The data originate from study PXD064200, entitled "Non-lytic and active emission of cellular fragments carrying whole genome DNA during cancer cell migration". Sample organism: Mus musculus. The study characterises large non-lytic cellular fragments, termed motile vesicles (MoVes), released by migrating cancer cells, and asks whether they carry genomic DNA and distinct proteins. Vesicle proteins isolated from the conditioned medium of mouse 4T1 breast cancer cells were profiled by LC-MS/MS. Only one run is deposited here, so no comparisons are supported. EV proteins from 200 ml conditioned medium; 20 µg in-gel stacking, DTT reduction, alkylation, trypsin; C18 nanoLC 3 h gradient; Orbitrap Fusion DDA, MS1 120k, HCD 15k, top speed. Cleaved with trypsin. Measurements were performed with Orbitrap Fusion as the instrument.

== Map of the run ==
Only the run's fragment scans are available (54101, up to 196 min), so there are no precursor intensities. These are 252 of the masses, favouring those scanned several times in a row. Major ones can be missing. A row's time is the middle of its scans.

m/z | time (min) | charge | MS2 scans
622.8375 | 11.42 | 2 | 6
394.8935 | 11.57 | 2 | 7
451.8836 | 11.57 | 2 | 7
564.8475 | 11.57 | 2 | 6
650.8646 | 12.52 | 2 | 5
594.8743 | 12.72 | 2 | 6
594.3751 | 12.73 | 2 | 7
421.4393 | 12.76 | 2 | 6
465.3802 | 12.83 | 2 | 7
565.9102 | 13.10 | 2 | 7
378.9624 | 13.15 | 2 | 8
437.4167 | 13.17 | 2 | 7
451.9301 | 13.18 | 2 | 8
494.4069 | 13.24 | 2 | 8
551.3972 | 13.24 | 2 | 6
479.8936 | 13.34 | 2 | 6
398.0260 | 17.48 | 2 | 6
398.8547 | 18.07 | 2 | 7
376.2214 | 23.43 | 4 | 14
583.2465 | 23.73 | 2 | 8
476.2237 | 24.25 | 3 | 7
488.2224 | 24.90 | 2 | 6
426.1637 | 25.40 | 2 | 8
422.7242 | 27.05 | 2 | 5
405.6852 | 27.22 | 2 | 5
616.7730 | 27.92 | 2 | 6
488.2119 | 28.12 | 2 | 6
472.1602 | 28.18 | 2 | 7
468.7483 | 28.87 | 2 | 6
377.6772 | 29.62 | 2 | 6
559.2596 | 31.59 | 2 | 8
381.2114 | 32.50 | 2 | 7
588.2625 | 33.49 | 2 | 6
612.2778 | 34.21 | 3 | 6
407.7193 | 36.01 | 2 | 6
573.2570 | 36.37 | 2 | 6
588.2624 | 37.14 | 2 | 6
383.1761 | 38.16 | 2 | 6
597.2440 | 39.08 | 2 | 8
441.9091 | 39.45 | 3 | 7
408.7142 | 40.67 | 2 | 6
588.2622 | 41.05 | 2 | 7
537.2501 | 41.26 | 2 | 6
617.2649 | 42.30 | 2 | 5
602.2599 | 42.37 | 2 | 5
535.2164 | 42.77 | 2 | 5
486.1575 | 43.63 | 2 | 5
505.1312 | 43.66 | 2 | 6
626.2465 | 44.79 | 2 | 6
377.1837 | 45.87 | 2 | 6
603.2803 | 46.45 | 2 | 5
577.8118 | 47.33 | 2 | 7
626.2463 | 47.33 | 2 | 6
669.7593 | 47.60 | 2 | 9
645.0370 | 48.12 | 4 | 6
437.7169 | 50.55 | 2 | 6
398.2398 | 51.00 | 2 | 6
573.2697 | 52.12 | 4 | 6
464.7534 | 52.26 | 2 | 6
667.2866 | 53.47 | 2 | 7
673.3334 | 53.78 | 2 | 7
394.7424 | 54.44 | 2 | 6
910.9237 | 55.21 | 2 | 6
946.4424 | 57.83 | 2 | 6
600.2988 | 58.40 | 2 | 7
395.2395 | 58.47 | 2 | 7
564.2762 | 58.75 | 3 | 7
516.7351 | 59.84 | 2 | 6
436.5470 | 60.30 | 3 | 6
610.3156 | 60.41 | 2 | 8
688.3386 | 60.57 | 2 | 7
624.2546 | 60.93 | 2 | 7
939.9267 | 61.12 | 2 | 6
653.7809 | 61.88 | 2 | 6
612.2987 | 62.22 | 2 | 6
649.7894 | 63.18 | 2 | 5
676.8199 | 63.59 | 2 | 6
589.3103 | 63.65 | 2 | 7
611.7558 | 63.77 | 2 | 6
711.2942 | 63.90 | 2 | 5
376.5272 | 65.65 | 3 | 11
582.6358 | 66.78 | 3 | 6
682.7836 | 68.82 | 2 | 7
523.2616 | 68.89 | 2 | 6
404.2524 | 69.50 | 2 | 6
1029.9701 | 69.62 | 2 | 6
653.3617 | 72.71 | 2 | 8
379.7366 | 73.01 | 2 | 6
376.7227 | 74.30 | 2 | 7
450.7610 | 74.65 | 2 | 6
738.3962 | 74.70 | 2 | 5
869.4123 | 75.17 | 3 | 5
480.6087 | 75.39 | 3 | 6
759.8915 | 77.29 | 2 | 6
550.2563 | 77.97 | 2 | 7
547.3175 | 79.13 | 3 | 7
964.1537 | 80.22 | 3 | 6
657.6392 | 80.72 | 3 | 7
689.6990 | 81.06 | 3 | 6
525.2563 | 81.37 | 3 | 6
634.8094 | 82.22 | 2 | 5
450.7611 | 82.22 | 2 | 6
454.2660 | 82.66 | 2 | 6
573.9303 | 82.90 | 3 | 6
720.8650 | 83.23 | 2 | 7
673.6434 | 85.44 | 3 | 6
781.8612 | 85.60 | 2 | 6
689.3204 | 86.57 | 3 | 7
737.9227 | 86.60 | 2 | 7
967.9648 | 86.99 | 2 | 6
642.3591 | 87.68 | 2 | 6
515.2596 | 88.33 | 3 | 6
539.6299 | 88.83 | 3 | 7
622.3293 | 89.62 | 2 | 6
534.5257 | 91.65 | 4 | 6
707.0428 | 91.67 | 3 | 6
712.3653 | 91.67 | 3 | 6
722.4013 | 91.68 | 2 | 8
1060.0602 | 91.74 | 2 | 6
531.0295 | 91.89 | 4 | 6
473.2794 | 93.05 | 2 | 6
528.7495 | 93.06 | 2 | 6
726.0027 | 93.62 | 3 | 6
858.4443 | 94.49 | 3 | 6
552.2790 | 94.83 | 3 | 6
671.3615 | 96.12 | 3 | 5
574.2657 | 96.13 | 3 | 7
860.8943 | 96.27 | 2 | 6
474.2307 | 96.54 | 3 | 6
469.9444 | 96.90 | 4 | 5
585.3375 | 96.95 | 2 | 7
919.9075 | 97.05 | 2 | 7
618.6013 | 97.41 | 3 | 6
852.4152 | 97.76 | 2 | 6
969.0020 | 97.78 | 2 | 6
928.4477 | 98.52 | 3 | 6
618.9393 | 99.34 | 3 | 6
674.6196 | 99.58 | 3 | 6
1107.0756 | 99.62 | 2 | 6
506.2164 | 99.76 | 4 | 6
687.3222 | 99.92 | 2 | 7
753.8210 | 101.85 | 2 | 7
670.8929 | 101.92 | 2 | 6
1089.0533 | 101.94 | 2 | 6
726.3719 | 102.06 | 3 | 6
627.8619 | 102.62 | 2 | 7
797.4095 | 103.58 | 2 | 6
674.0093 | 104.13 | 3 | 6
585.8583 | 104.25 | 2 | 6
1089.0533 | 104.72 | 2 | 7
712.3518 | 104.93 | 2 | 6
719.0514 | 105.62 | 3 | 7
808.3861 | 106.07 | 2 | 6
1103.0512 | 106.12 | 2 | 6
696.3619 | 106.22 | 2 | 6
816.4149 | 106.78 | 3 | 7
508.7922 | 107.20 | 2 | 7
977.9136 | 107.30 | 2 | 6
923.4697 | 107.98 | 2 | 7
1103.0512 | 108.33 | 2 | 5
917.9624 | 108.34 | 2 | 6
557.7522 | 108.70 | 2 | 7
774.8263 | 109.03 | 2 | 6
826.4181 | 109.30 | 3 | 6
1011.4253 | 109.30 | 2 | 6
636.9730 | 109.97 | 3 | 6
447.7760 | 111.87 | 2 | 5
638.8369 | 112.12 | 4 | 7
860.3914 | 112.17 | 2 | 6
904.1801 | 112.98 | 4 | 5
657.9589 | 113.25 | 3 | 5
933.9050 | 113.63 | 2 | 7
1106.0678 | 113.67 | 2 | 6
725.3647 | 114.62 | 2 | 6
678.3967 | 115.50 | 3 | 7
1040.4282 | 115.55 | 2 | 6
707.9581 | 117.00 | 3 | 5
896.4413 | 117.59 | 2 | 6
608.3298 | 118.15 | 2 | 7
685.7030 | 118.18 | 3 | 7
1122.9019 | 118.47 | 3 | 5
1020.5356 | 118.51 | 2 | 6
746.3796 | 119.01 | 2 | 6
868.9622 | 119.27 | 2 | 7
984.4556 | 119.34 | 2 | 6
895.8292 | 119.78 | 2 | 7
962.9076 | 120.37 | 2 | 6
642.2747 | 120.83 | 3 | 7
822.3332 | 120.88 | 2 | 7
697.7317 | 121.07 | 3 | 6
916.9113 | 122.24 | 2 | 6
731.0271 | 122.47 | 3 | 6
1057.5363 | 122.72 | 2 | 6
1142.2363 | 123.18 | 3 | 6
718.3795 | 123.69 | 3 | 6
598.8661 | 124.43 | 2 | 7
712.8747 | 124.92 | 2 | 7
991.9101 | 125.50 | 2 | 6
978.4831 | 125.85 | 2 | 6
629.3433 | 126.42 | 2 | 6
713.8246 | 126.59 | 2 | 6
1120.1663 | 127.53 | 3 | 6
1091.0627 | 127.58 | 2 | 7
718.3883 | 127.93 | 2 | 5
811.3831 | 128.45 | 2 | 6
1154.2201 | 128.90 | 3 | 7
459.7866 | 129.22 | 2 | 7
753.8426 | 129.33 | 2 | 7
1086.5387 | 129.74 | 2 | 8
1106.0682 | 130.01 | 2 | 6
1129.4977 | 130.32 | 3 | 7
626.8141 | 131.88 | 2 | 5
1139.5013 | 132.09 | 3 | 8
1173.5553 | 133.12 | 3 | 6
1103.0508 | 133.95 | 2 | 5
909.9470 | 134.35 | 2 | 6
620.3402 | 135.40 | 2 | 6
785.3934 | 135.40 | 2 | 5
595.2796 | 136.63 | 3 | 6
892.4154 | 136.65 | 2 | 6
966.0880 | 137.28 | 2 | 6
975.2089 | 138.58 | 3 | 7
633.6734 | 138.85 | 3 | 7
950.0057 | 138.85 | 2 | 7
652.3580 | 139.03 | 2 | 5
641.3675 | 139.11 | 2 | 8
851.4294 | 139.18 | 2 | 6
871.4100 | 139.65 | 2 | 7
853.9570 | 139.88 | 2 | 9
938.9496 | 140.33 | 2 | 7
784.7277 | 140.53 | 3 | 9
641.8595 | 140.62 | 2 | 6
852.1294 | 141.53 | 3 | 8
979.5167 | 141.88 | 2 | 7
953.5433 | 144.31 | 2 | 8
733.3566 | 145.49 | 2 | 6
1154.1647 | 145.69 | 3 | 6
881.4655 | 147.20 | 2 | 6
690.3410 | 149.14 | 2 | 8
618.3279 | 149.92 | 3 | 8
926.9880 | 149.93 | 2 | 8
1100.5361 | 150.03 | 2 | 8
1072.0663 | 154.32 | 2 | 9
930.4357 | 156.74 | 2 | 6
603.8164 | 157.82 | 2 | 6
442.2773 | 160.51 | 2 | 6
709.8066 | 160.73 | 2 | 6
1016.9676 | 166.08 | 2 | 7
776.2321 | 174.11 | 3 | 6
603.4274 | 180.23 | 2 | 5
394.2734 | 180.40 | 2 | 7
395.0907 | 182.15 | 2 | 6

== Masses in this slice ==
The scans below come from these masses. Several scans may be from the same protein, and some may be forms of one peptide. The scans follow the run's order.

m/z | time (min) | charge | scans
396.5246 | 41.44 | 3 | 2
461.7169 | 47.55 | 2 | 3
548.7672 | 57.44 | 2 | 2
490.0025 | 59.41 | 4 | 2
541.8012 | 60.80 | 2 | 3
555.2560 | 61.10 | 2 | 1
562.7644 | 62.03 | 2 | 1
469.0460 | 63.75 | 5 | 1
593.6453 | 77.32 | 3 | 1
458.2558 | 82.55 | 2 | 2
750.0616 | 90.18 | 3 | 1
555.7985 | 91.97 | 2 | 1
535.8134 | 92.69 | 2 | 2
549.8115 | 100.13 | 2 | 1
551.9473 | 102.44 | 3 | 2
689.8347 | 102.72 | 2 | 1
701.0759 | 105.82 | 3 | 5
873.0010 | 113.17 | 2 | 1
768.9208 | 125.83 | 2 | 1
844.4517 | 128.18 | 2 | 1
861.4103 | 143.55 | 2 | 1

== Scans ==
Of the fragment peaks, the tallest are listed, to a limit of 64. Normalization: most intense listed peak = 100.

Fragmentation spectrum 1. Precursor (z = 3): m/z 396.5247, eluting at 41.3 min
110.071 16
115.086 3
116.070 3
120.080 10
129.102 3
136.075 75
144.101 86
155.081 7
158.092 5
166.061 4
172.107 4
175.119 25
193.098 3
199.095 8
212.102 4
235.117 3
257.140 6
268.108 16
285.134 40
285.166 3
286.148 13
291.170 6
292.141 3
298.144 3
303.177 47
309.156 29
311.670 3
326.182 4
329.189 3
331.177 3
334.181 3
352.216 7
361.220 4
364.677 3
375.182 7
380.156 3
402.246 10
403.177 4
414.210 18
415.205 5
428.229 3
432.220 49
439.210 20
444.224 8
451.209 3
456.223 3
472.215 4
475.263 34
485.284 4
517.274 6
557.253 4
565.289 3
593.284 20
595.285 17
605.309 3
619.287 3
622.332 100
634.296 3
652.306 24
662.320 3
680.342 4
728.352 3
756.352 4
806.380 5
Ions assigned: 136.08 imm. Y; 432.22 y3; 303.18 y2; 285.13 b2; 309.16 internal-PGPG; 175.12 y1; 652.31 y5; 439.21 b4; 593.28 b6; 414.21 y3-H2O; 595.29 y4; 110.07 imm. H; 286.15 y2-NH3; 120.08 imm. F; 375.18 y6^2+; 155.08 internal-PG; 257.14 a2; 806.38 y7; 158.09 y1-NH3; 756.35 b7; 212.10 internal-GPG; 565.29 a6; 292.14 internal-HPG; 235.12 internal-HP; 634.30 y5-H2O; 298.14 y4^2+; 285.17 y2-H2O; 728.35 a7
Peptide call: FHPGPGYEQR
Probability: 99%
Source protein: Prostaglandin F2 receptor negative regulator (Ptgfrn, Q9WV91)

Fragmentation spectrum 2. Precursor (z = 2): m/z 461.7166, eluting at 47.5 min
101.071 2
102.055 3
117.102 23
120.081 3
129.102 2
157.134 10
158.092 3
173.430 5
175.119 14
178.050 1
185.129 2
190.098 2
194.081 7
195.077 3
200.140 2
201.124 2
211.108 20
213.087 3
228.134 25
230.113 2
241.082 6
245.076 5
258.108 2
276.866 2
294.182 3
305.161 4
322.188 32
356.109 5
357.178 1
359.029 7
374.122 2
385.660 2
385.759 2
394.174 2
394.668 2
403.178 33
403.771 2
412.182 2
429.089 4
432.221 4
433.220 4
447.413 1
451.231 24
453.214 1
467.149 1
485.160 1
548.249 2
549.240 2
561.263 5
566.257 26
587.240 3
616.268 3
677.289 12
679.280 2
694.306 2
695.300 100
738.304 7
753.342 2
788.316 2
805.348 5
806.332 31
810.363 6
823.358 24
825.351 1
Ions assigned: 695.30 y5; 403.18 y6-H2O^2+; 322.19 y2; 806.33 y6-NH3; 566.26 y4; 228.13 b2; 823.36 y6; 451.23 y3; 211.11 b2-NH3; 175.12 y1; 677.29 y5-H2O; 356.11 internal-EDE-H2O; 805.35 y6-H2O; 245.08 internal-ED; 433.22 y3-H2O; 305.16 y2-NH3; 158.09 y1-NH3; 120.08 imm. F; 102.06 imm. E; 548.25 y4-H2O; 374.12 internal-EDE; 412.18 y6^2+; 101.07 imm. Q; 258.11 internal-QE; 200.14 a2; 230.11 internal-QE-CO; 357.18 b3
Peptide call: VQEDEFR
Probability: 99%
Source protein: Prostaglandin F2 receptor negative regulator (Ptgfrn, Q9WV91)

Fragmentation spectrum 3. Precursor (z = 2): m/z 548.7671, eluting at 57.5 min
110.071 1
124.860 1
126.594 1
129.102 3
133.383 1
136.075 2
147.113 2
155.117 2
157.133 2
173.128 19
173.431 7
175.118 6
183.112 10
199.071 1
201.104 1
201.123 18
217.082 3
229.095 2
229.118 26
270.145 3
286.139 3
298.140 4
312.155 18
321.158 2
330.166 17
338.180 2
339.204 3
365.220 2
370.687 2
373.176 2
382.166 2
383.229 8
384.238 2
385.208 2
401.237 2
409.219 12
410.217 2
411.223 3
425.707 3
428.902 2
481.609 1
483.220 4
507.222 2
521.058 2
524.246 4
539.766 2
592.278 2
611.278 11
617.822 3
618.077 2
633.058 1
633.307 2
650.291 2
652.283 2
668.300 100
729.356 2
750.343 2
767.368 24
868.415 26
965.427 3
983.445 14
Ions assigned: 668.30 y6; 868.42 y8; 229.12 b2; 767.37 y7; 312.16 b3-H2O; 201.12 a2; 330.17 b3; 983.45 y9; 409.22 y3; 611.28 y5; 175.12 y1; 524.25 y4; 483.22 y9-H2O^2+; 965.43 y9-H2O; 217.08 internal-DT; 411.22 b4-H2O; 425.71 y8-H2O^2+; 650.29 y6-H2O; 539.77 p-H2O^2+; 338.18 y2; 750.34 y7-NH3; 321.16 y2-NH3; 136.08 imm. Y; 507.22 y4-NH3; 199.07 internal-DT-H2O
Peptide call: LDTVGSDAYR
Probability: 99%
Source protein: Prostaglandin F2 receptor negative regulator (Ptgfrn, Q9WV91)

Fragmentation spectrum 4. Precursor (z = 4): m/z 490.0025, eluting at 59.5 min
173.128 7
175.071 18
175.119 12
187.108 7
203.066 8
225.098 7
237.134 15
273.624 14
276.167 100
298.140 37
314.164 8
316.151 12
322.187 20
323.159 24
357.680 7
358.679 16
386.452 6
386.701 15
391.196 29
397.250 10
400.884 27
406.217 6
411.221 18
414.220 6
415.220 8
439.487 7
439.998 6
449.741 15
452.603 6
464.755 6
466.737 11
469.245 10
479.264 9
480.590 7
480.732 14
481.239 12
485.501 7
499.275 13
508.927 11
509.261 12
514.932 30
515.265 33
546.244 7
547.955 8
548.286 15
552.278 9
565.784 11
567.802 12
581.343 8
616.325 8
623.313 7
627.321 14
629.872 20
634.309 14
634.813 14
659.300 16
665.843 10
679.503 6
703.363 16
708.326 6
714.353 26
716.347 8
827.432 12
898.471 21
Ions assigned: 276.17 y2; 298.14 b3-H2O; 515.27 y14^3+ 13C; 514.93 y14^3+; 391.20 y3; 714.35 y6; 898.47 y8; 175.07 a2; 411.22 y11^3+; 703.36 y13^2+; 449.74 y8^2+; 548.29 y15^3+ 13C; 237.13 internal-VH; 480.73 b9^2+; 627.32 y5; 499.28 y9^2+; 567.80 y10^2+; 175.12 y1; 827.43 y7; 316.15 b3; 565.78 b11^2+; 469.25 y13^3+; 665.84 b13^2+; 552.28 b5; 415.22 b4; 203.07 b2; 547.96 y15^3+; 616.33 y11^2+; 314.16 y5^2+; 357.68 y6^2+; 485.50 p-H2O^4+; 439.49 y16^4+; 225.10 internal-HS; 708.33 b7-H2O; 414.22 y7^2+
Peptide call: DSLVHSSPHVALSHVDTR
Probability: 99%
Source protein: Prostaglandin F2 receptor negative regulator (Ptgfrn, Q9WV91)

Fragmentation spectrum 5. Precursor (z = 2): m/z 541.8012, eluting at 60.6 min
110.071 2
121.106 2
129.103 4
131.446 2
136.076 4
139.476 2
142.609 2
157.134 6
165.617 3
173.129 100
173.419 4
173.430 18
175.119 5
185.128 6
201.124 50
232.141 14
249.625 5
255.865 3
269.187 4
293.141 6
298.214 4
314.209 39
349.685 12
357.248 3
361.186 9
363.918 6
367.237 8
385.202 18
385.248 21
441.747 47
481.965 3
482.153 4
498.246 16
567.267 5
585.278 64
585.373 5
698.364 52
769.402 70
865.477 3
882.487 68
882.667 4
Ions assigned: 173.13 a2; 769.40 y7; 882.49 y8; 585.28 y5; 698.36 y6; 201.12 b2; 441.75 y8^2+; 314.21 b3; 385.25 b4; 385.20 y7^2+; 498.25 y4; 232.14 y2; 349.69 y6^2+; 361.19 y3; 367.24 b4-H2O; 157.13 internal-LA-CO; 293.14 y5^2+; 185.13 internal-LA; 567.27 y5-H2O; 175.12 y1; 298.21 internal-ILA; 110.07 imm. H
Peptide call: SILALSHEGR
Probability: 99%
Source protein: Prostaglandin F2 receptor negative regulator (Ptgfrn, Q9WV91)

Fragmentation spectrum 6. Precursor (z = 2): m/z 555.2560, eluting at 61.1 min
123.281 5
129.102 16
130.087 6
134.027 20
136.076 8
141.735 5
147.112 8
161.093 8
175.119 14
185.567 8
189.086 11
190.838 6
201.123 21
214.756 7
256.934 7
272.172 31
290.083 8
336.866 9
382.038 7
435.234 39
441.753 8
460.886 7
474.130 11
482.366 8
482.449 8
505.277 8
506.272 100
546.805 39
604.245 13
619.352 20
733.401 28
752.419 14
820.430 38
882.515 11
Ions assigned: 506.27 y4; 435.23 y3; 820.43 y7; 272.17 y2; 733.40 y6; 619.35 y5; 175.12 y1; 604.25 b6; 474.13 b5-NH3; 290.08 b3; 136.08 imm. Y
Peptide call: AGC(cm)SNIAYPR
Probability: 99%
Source protein: Sodium/myo-inositol cotransporter (Slc5a3, Q9JKZ2)

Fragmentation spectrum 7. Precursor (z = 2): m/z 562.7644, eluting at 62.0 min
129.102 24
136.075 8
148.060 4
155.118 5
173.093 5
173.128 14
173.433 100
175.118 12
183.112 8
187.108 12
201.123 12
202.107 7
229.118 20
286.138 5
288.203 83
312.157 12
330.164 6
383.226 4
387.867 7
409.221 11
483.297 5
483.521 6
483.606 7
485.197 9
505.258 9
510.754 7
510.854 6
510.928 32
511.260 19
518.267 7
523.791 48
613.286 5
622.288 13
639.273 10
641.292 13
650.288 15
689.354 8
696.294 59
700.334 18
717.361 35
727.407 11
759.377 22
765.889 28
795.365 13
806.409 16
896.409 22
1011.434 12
Compared with scan 3, the neutral mass is about 27.99 Da heavier. Recurring here: scan 3's b2, b3, y1 and y3. Moved by the same mass: that scan's y5 to 639.27, y6 to 696.29, y7 to 795.37, y8 to 896.41, y9 to 1011.43.
Ions assigned: 696.29 y6; 896.41 y8; 229.12 b2; 795.37 y7; 1011.43 y9; 312.16 b3-H2O; 201.12 a2; 175.12 y1; 409.22 y3; 639.27 y5; 136.08 imm. Y; 330.16 b3
Peptide call: LDTVGS(fo)DAYR
Probability: 85%
Source protein: Prostaglandin F2 receptor negative regulator (Ptgfrn, Q9WV91)

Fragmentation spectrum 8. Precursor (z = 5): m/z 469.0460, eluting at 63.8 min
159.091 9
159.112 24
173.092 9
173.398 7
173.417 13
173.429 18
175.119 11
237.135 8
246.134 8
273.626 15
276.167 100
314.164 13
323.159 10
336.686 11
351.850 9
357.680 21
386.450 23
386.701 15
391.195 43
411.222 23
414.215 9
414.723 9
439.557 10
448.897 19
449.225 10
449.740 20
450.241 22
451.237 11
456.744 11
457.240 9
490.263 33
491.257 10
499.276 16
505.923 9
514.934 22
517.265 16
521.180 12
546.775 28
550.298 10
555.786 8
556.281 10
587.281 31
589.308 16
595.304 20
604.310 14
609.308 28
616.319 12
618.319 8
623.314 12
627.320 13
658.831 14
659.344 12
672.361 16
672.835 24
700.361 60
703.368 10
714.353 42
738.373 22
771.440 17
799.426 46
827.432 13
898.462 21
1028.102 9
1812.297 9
Relative to scan 4, this peptide measures about 384.21 Da heavier. Shared peaks include scan 4's y7^2+, y8, y8^2+, y9^2+, y11^2+, y11^3+, y13^2+ and y14^3+. Moved by the same mass, divided by the ion's charge: that scan's b2 to 587.28 (b5 here), b3 to 700.36 (b6 here), b4 to 799.43 (b7 here), b9^2+ to 672.84 (b12^2+ here).
Ions assigned: 276.17 y2; 700.36 b6; 799.43 b7; 391.20 y3; 714.35 y6; 490.26 y4; 587.28 b5; 609.31 y5-H2O; 546.78 b10-H2O^2+; 672.84 b12^2+; 411.22 y11^3+; 450.24 y8^2+ 13C; 514.93 y14^3+; 898.46 y8; 357.68 y6^2+; 449.74 y8^2+; 595.30 b11-H2O^2+; 448.90 b12^3+; 771.44 a7; 499.28 y9^2+; 604.31 b11^2+; 627.32 y5; 827.43 y7; 314.16 y5^2+; 616.32 y11^2+; 175.12 y1; 703.37 y13^2+; 414.22 y7^2+; 237.14 internal-VH; 555.79 b10^2+
Peptide call: LDRDSLVHSSPHVALSHVDTR
Probability: 99%
Source protein: Prostaglandin F2 receptor negative regulator (Ptgfrn, Q9WV91)

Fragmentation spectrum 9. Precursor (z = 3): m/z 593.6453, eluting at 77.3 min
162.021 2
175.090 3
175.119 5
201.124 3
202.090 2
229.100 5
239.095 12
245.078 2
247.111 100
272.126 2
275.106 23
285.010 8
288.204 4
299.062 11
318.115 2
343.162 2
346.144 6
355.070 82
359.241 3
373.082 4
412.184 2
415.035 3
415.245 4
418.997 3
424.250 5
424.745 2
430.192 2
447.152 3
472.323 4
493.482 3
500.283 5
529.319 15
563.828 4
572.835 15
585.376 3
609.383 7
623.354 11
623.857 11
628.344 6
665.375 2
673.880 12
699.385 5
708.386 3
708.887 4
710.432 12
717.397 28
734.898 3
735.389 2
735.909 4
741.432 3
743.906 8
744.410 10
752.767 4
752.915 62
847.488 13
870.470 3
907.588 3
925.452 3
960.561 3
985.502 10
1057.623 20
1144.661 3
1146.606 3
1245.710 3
Ions assigned: 247.11 a2; 752.92 y14^2+; 717.40 y13^2+; 275.11 b2; 1057.62 y9; 572.84 y10^2+; 529.32 y9^2+; 847.49 y7; 673.88 y12^2+; 710.43 y6; 623.86 y11^2+ 13C; 623.35 y11^2+; 744.41 y14-NH3^2+; 743.91 y14-H2O^2+; 609.38 y5; 346.14 b3; 175.12 y1; 424.25 y7^2+; 708.89 y13-NH3^2+; 563.83 y10-H2O^2+; 288.20 y2; 415.25 y7-H2O^2+; 472.32 y4; 1144.66 y10; 708.39 y13-H2O^2+; 359.24 y3; 1245.71 y11; 665.38 y12-NH3^2+
Peptide call: C(cm)IASTTSPLHTHLALR
Probability: 99%
Source protein: Prostaglandin F2 receptor negative regulator (Ptgfrn, Q9WV91)

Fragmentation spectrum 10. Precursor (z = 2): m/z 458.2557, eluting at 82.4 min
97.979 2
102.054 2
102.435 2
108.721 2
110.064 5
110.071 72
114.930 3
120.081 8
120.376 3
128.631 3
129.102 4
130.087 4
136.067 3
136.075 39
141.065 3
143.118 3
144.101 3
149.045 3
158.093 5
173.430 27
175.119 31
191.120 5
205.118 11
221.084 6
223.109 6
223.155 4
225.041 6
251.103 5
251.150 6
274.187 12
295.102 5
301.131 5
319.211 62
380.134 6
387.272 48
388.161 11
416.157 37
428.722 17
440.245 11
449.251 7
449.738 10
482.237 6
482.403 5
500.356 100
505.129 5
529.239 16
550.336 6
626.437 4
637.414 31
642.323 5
Ions assigned: 500.36 y4; 110.07 imm. H; 319.21 y5^2+; 387.27 y3; 136.08 imm. Y; 416.16 b3; 175.12 y1; 637.41 y5; 529.24 b4; 274.19 y2; 388.16 a3; 449.74 p-NH3^2+; 449.25 p-H2O^2+; 251.15 internal-HL; 301.13 internal-YH; 642.32 b5; 158.09 y1-NH3; 251.10 a2; 223.16 internal-HL-CO
Peptide call: (fo)-SYHLLVR
Probability: 70%
Other possibilities: S(fo)YHLLVR (prob. 20%)
These differ only in where the modification sits.
Source protein: Prostaglandin F2 receptor negative regulator (Ptgfrn, Q9WV91)

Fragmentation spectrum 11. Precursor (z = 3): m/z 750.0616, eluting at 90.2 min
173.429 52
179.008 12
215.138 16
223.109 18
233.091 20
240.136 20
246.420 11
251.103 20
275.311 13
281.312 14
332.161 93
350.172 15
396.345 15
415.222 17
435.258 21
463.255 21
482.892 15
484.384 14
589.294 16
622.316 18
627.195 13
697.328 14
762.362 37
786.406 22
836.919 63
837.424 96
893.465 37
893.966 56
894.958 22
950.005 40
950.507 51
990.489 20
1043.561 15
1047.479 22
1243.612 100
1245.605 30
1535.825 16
Ions assigned: 1243.61 y12; 837.42 y16^2+ 13C; 332.16 b3-H2O; 836.92 y16^2+; 893.97 y17^2+ 13C; 950.51 y18^2+ 13C; 950.01 y18^2+; 762.36 y7; 893.47 y17^2+; 786.41 y15^2+; 1047.48 y10; 435.26 a4; 463.26 b4; 233.09 b2-H2O; 251.10 b2; 990.49 y9; 223.11 a2; 622.32 y12^2+; 415.22 internal-ITAE; 215.14 internal-IT; 350.17 b3
Peptide call: YSVLITAEKPVGDLSSPNETK
Probability: 90%
Source protein: Prostaglandin F2 receptor negative regulator (Ptgfrn, Q9WV91)

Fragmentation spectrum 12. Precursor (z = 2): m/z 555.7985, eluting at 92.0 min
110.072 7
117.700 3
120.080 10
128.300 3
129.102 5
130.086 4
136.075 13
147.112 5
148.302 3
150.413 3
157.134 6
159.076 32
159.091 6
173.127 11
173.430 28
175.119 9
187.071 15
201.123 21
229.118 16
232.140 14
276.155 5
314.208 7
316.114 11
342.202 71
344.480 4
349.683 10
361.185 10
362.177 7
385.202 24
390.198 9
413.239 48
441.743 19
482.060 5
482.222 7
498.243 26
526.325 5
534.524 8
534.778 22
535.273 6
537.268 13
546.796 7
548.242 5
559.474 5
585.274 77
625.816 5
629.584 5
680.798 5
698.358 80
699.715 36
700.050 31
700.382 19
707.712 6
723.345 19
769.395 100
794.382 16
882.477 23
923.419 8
Compared with scan 5, this peptide measures about 27.99 Da heavier. Recurring here: scan 5's y4, y5, y6, y6^2+, y7, y7^2+, y8 and y8^2+. Shifted by that mass: that scan's b2 to 229.12, b3 to 342.20, b4 to 413.24.
Ions assigned: 769.40 y7; 698.36 y6; 585.27 y5; 342.20 b3; 413.24 b4; 159.08 internal-EG-CO; 498.24 y4; 385.20 y7^2+; 882.48 y8; 201.12 a2; 441.74 y8^2+; 229.12 b2; 187.07 internal-EG; 232.14 y2; 349.68 y6^2+; 361.19 y3; 175.12 y1; 546.80 p-H2O^2+; 110.07 imm. H; 314.21 a3; 526.33 b5
Peptide call: (fo)-SILALSHEGR
Probability: 75%
Other possibilities: S(fo)ILALSHEGR (prob. 15%)
These differ only in where the modification sits.
Source protein: Prostaglandin F2 receptor negative regulator (Ptgfrn, Q9WV91)

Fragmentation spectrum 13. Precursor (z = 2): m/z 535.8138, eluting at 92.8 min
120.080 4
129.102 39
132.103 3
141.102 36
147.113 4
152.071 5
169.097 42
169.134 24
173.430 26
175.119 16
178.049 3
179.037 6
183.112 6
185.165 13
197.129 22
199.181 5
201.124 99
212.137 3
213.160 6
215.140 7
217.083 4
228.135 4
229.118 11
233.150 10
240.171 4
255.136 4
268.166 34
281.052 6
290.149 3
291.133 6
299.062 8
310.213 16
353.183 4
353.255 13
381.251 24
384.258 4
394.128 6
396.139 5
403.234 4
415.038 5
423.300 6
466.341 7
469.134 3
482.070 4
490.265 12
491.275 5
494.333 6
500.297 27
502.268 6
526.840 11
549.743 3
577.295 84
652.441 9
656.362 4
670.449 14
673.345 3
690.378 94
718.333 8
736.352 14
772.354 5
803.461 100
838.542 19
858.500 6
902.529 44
Ions assigned: 803.46 y7; 201.12 internal-LS; 690.38 y6; 577.30 y5; 902.53 y8; 169.10 b2; 141.10 a2; 268.17 b3; 500.30 y9^2+; 169.13 internal-PV-CO; 381.25 b4; 197.13 internal-PV; 175.12 y1; 310.21 internal-PVL; 353.26 a4; 185.17 internal-VL-CO; 490.27 y4; 229.12 internal-LD; 466.34 a5; 494.33 b5; 423.30 internal-PVLL; 213.16 internal-VL; 183.11 internal-LS-H2O; 403.23 y3; 240.17 a3; 290.15 y2; 673.35 y6-NH3
Peptide call: APVLLSSLDR
Probability: 99%
Source protein: Prostaglandin F2 receptor negative regulator (Ptgfrn, Q9WV91)

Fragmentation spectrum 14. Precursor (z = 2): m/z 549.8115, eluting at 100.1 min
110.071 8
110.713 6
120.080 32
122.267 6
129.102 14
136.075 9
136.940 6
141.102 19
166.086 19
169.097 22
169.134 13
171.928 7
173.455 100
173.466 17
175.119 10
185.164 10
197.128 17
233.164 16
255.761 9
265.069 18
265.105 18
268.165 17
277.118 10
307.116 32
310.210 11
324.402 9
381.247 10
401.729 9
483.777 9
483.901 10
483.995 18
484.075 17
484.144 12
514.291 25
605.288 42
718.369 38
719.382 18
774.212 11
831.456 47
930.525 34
Ions assigned: 831.46 y7; 605.29 y5; 718.37 y6; 930.53 y8; 514.29 y9^2+; 169.10 b2; 141.10 a2; 268.17 b3; 310.21 internal-PVL; 175.12 y1; 381.25 b4
Peptide call: APVLLS(fo)SLDR
Probability: 45%
Other possibilities: APVLLSS(fo)LDR (prob. 40%)
These differ only in where the modification sits.
Source protein: Prostaglandin F2 receptor negative regulator (Ptgfrn, Q9WV91)

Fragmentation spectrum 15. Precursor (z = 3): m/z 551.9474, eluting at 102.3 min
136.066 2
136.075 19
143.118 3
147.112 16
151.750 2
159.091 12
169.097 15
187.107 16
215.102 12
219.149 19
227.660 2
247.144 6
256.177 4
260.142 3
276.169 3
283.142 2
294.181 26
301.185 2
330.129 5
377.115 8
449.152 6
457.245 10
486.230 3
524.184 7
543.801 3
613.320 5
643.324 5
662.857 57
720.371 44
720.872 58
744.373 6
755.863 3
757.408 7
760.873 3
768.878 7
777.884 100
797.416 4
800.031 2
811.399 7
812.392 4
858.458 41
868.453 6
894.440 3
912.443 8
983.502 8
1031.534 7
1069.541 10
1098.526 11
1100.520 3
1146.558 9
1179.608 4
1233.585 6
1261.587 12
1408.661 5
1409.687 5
Ions assigned: 777.88 y12^2+; 720.87 y11^2+ 13C; 662.86 y10^2+; 720.37 y11^2+; 294.18 y2; 136.08 imm. Y; 187.11 a2; 147.11 y1; 215.10 b2; 159.09 imm. W; 1069.54 y8; 457.25 y3; 768.88 y12-H2O^2+; 811.40 b7; 744.37 y5; 613.32 y9^2+; 330.13 b3; 643.32 y4; 256.18 internal-VR; 276.17 y2-H2O; 486.23 internal-DDVR
Peptide call: VDDVRPEVTWYFK
Probability: 99%
Source protein: Prostaglandin F2 receptor negative regulator (Ptgfrn, Q9WV91)

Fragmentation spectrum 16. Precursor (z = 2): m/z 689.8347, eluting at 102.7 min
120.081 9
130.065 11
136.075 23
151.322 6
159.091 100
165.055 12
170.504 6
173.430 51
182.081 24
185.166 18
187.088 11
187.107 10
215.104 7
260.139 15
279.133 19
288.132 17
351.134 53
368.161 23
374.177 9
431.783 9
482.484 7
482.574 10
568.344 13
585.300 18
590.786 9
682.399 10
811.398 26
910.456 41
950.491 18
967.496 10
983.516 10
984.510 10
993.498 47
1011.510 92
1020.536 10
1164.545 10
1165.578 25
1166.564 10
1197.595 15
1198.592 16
Against scan 15, this peptide measures about 275.17 Da lighter. The peaks in common include that scan's b2 and b7. Moved by the same mass: scan 15's y3 to 182.08 (y1 here), y4 to 368.16 (y2 here).
Ions assigned: 159.09 imm. W; 1011.51 b9; 993.50 b9-H2O; 910.46 b8; 811.40 b7; 182.08 y1; 368.16 y2; 136.08 imm. Y; 950.49 y7; 585.30 b5; 288.13 internal-TW; 1198.59 b10 13C; 1197.60 b10; 260.14 internal-TW-CO; 187.11 a2; 983.52 a9; 1164.55 y9; 590.79 b10-NH3^2+; 215.10 b2
Peptide call: VDDVRPEVTWY
Probability: 99%
Source protein: Prostaglandin F2 receptor negative regulator (Ptgfrn, Q9WV91)

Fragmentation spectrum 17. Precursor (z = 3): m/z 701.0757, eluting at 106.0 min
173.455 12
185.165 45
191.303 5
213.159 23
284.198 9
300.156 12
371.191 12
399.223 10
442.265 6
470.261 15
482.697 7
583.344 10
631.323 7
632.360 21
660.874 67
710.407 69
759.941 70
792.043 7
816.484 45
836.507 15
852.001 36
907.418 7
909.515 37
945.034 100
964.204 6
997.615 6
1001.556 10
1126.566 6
Ions assigned: 945.03 y19^2+; 759.94 y15^2+; 710.41 y14^2+; 660.87 y13^2+; 185.17 a2; 816.48 y16^2+; 909.52 y18^2+; 852.00 y17^2+; 213.16 b2; 632.36 y12^2+; 470.26 b5; 371.19 internal-LADA; 300.16 internal-LAD; 399.22 b4; 583.34 b6; 284.20 b3; 442.27 a5
Peptide call: VLADALVVGPSSRPPPGLSLR
Probability: 99%
Source protein: Prostaglandin F2 receptor negative regulator (Ptgfrn, Q9WV91)

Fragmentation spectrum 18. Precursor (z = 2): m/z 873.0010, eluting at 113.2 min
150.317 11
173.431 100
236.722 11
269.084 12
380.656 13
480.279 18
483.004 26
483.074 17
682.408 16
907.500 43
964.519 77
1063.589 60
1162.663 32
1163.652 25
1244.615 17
Ions assigned: 964.52 y10; 1063.59 y11; 907.50 y9; 1162.66 y12; 480.28 y5; 682.41 b7
Peptide call: VLADALVVGPSSRPPPGL
Probability: 90%
Source protein: Prostaglandin F2 receptor negative regulator (Ptgfrn, Q9WV91)

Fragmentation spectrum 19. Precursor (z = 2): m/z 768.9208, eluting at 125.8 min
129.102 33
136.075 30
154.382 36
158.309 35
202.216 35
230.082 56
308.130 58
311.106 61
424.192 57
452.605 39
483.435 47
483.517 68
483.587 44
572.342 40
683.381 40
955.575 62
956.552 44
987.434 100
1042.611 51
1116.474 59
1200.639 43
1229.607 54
Ions assigned: 955.58 y9; 311.11 b2; 424.19 b3; 1042.61 y10; 129.10 y1-H2O; 136.08 imm. Y
Peptide call: YM(ox)LASPDVASILLK
Probability: 90%
Source protein: Sodium/myo-inositol cotransporter (Slc5a3, Q9JKZ2)

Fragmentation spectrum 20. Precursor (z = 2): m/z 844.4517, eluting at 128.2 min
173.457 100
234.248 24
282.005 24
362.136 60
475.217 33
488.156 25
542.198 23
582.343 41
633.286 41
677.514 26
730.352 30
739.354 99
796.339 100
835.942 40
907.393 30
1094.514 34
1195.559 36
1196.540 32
Ions assigned: none
Peptide call: unassigned

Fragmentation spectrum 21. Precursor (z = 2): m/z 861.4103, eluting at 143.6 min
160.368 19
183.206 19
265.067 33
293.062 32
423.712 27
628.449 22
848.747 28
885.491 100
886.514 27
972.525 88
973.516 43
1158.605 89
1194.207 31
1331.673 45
Ions assigned: 885.49 y8; 1158.61 y10; 972.53 y9; 265.07 a2; 293.06 b2
Peptide call: C(cm)MVTAWSPIGGSLWR
Probability: 90%
Source protein: Prostaglandin F2 receptor negative regulator (Ptgfrn, Q9WV91)

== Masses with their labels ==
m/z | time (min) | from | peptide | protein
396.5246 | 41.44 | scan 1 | FHPGPGYEQR | Ptgfrn
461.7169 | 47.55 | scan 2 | VQEDEFR | Ptgfrn
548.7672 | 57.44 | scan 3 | LDTVGSDAYR | Ptgfrn
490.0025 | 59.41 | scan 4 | DSLVHSSPHVALSHVDTR | Ptgfrn
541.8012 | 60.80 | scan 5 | SILALSHEGR | Ptgfrn
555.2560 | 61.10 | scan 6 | AGC(cm)SNIAYPR | Slc5a3
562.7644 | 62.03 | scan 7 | LDTVGS(fo)DAYR | Ptgfrn
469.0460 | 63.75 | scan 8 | LDRDSLVHSSPHVALSHVDTR | Ptgfrn
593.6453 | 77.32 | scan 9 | C(cm)IASTTSPLHTHLALR | Ptgfrn
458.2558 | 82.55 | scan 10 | (fo)-SYHLLVR (site uncertain) | Ptgfrn
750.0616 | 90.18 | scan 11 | YSVLITAEKPVGDLSSPNETK | Ptgfrn
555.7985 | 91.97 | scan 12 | (fo)-SILALSHEGR (site uncertain) | Ptgfrn
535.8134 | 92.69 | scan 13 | APVLLSSLDR | Ptgfrn
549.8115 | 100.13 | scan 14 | APVLLS(fo)SLDR (site uncertain) | Ptgfrn
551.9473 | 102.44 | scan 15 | VDDVRPEVTWYFK | Ptgfrn
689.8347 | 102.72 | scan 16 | VDDVRPEVTWY | Ptgfrn
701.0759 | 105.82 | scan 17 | VLADALVVGPSSRPPPGLSLR | Ptgfrn
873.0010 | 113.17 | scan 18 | VLADALVVGPSSRPPPGL | Ptgfrn
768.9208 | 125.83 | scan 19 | YM(ox)LASPDVASILLK | Slc5a3
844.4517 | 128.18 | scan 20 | unlabelled | -
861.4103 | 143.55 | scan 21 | C(cm)MVTAWSPIGGSLWR | Ptgfrn

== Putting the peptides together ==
- Scans 1, 2, 3, 4, 5, 7, 8, 9, 10, 11, 12, 13, 14, 15, 16, 17, 18 and 21: 15 peptides of Prostaglandin F2 receptor negative regulator (Ptgfrn, Q9WV91). These scans cover residues 140-160, 169-184, 195-214, 222-231, 306-318, 334-361, 583-603, 633-639, 655-669 and 742-751 of its 879 residues.
- Scans 6 and 19: 2 peptides of Sodium/myo-inositol cotransporter (Slc5a3, Q9JKZ2). These scans cover residues 217-230 and 344-353 of its 718 residues.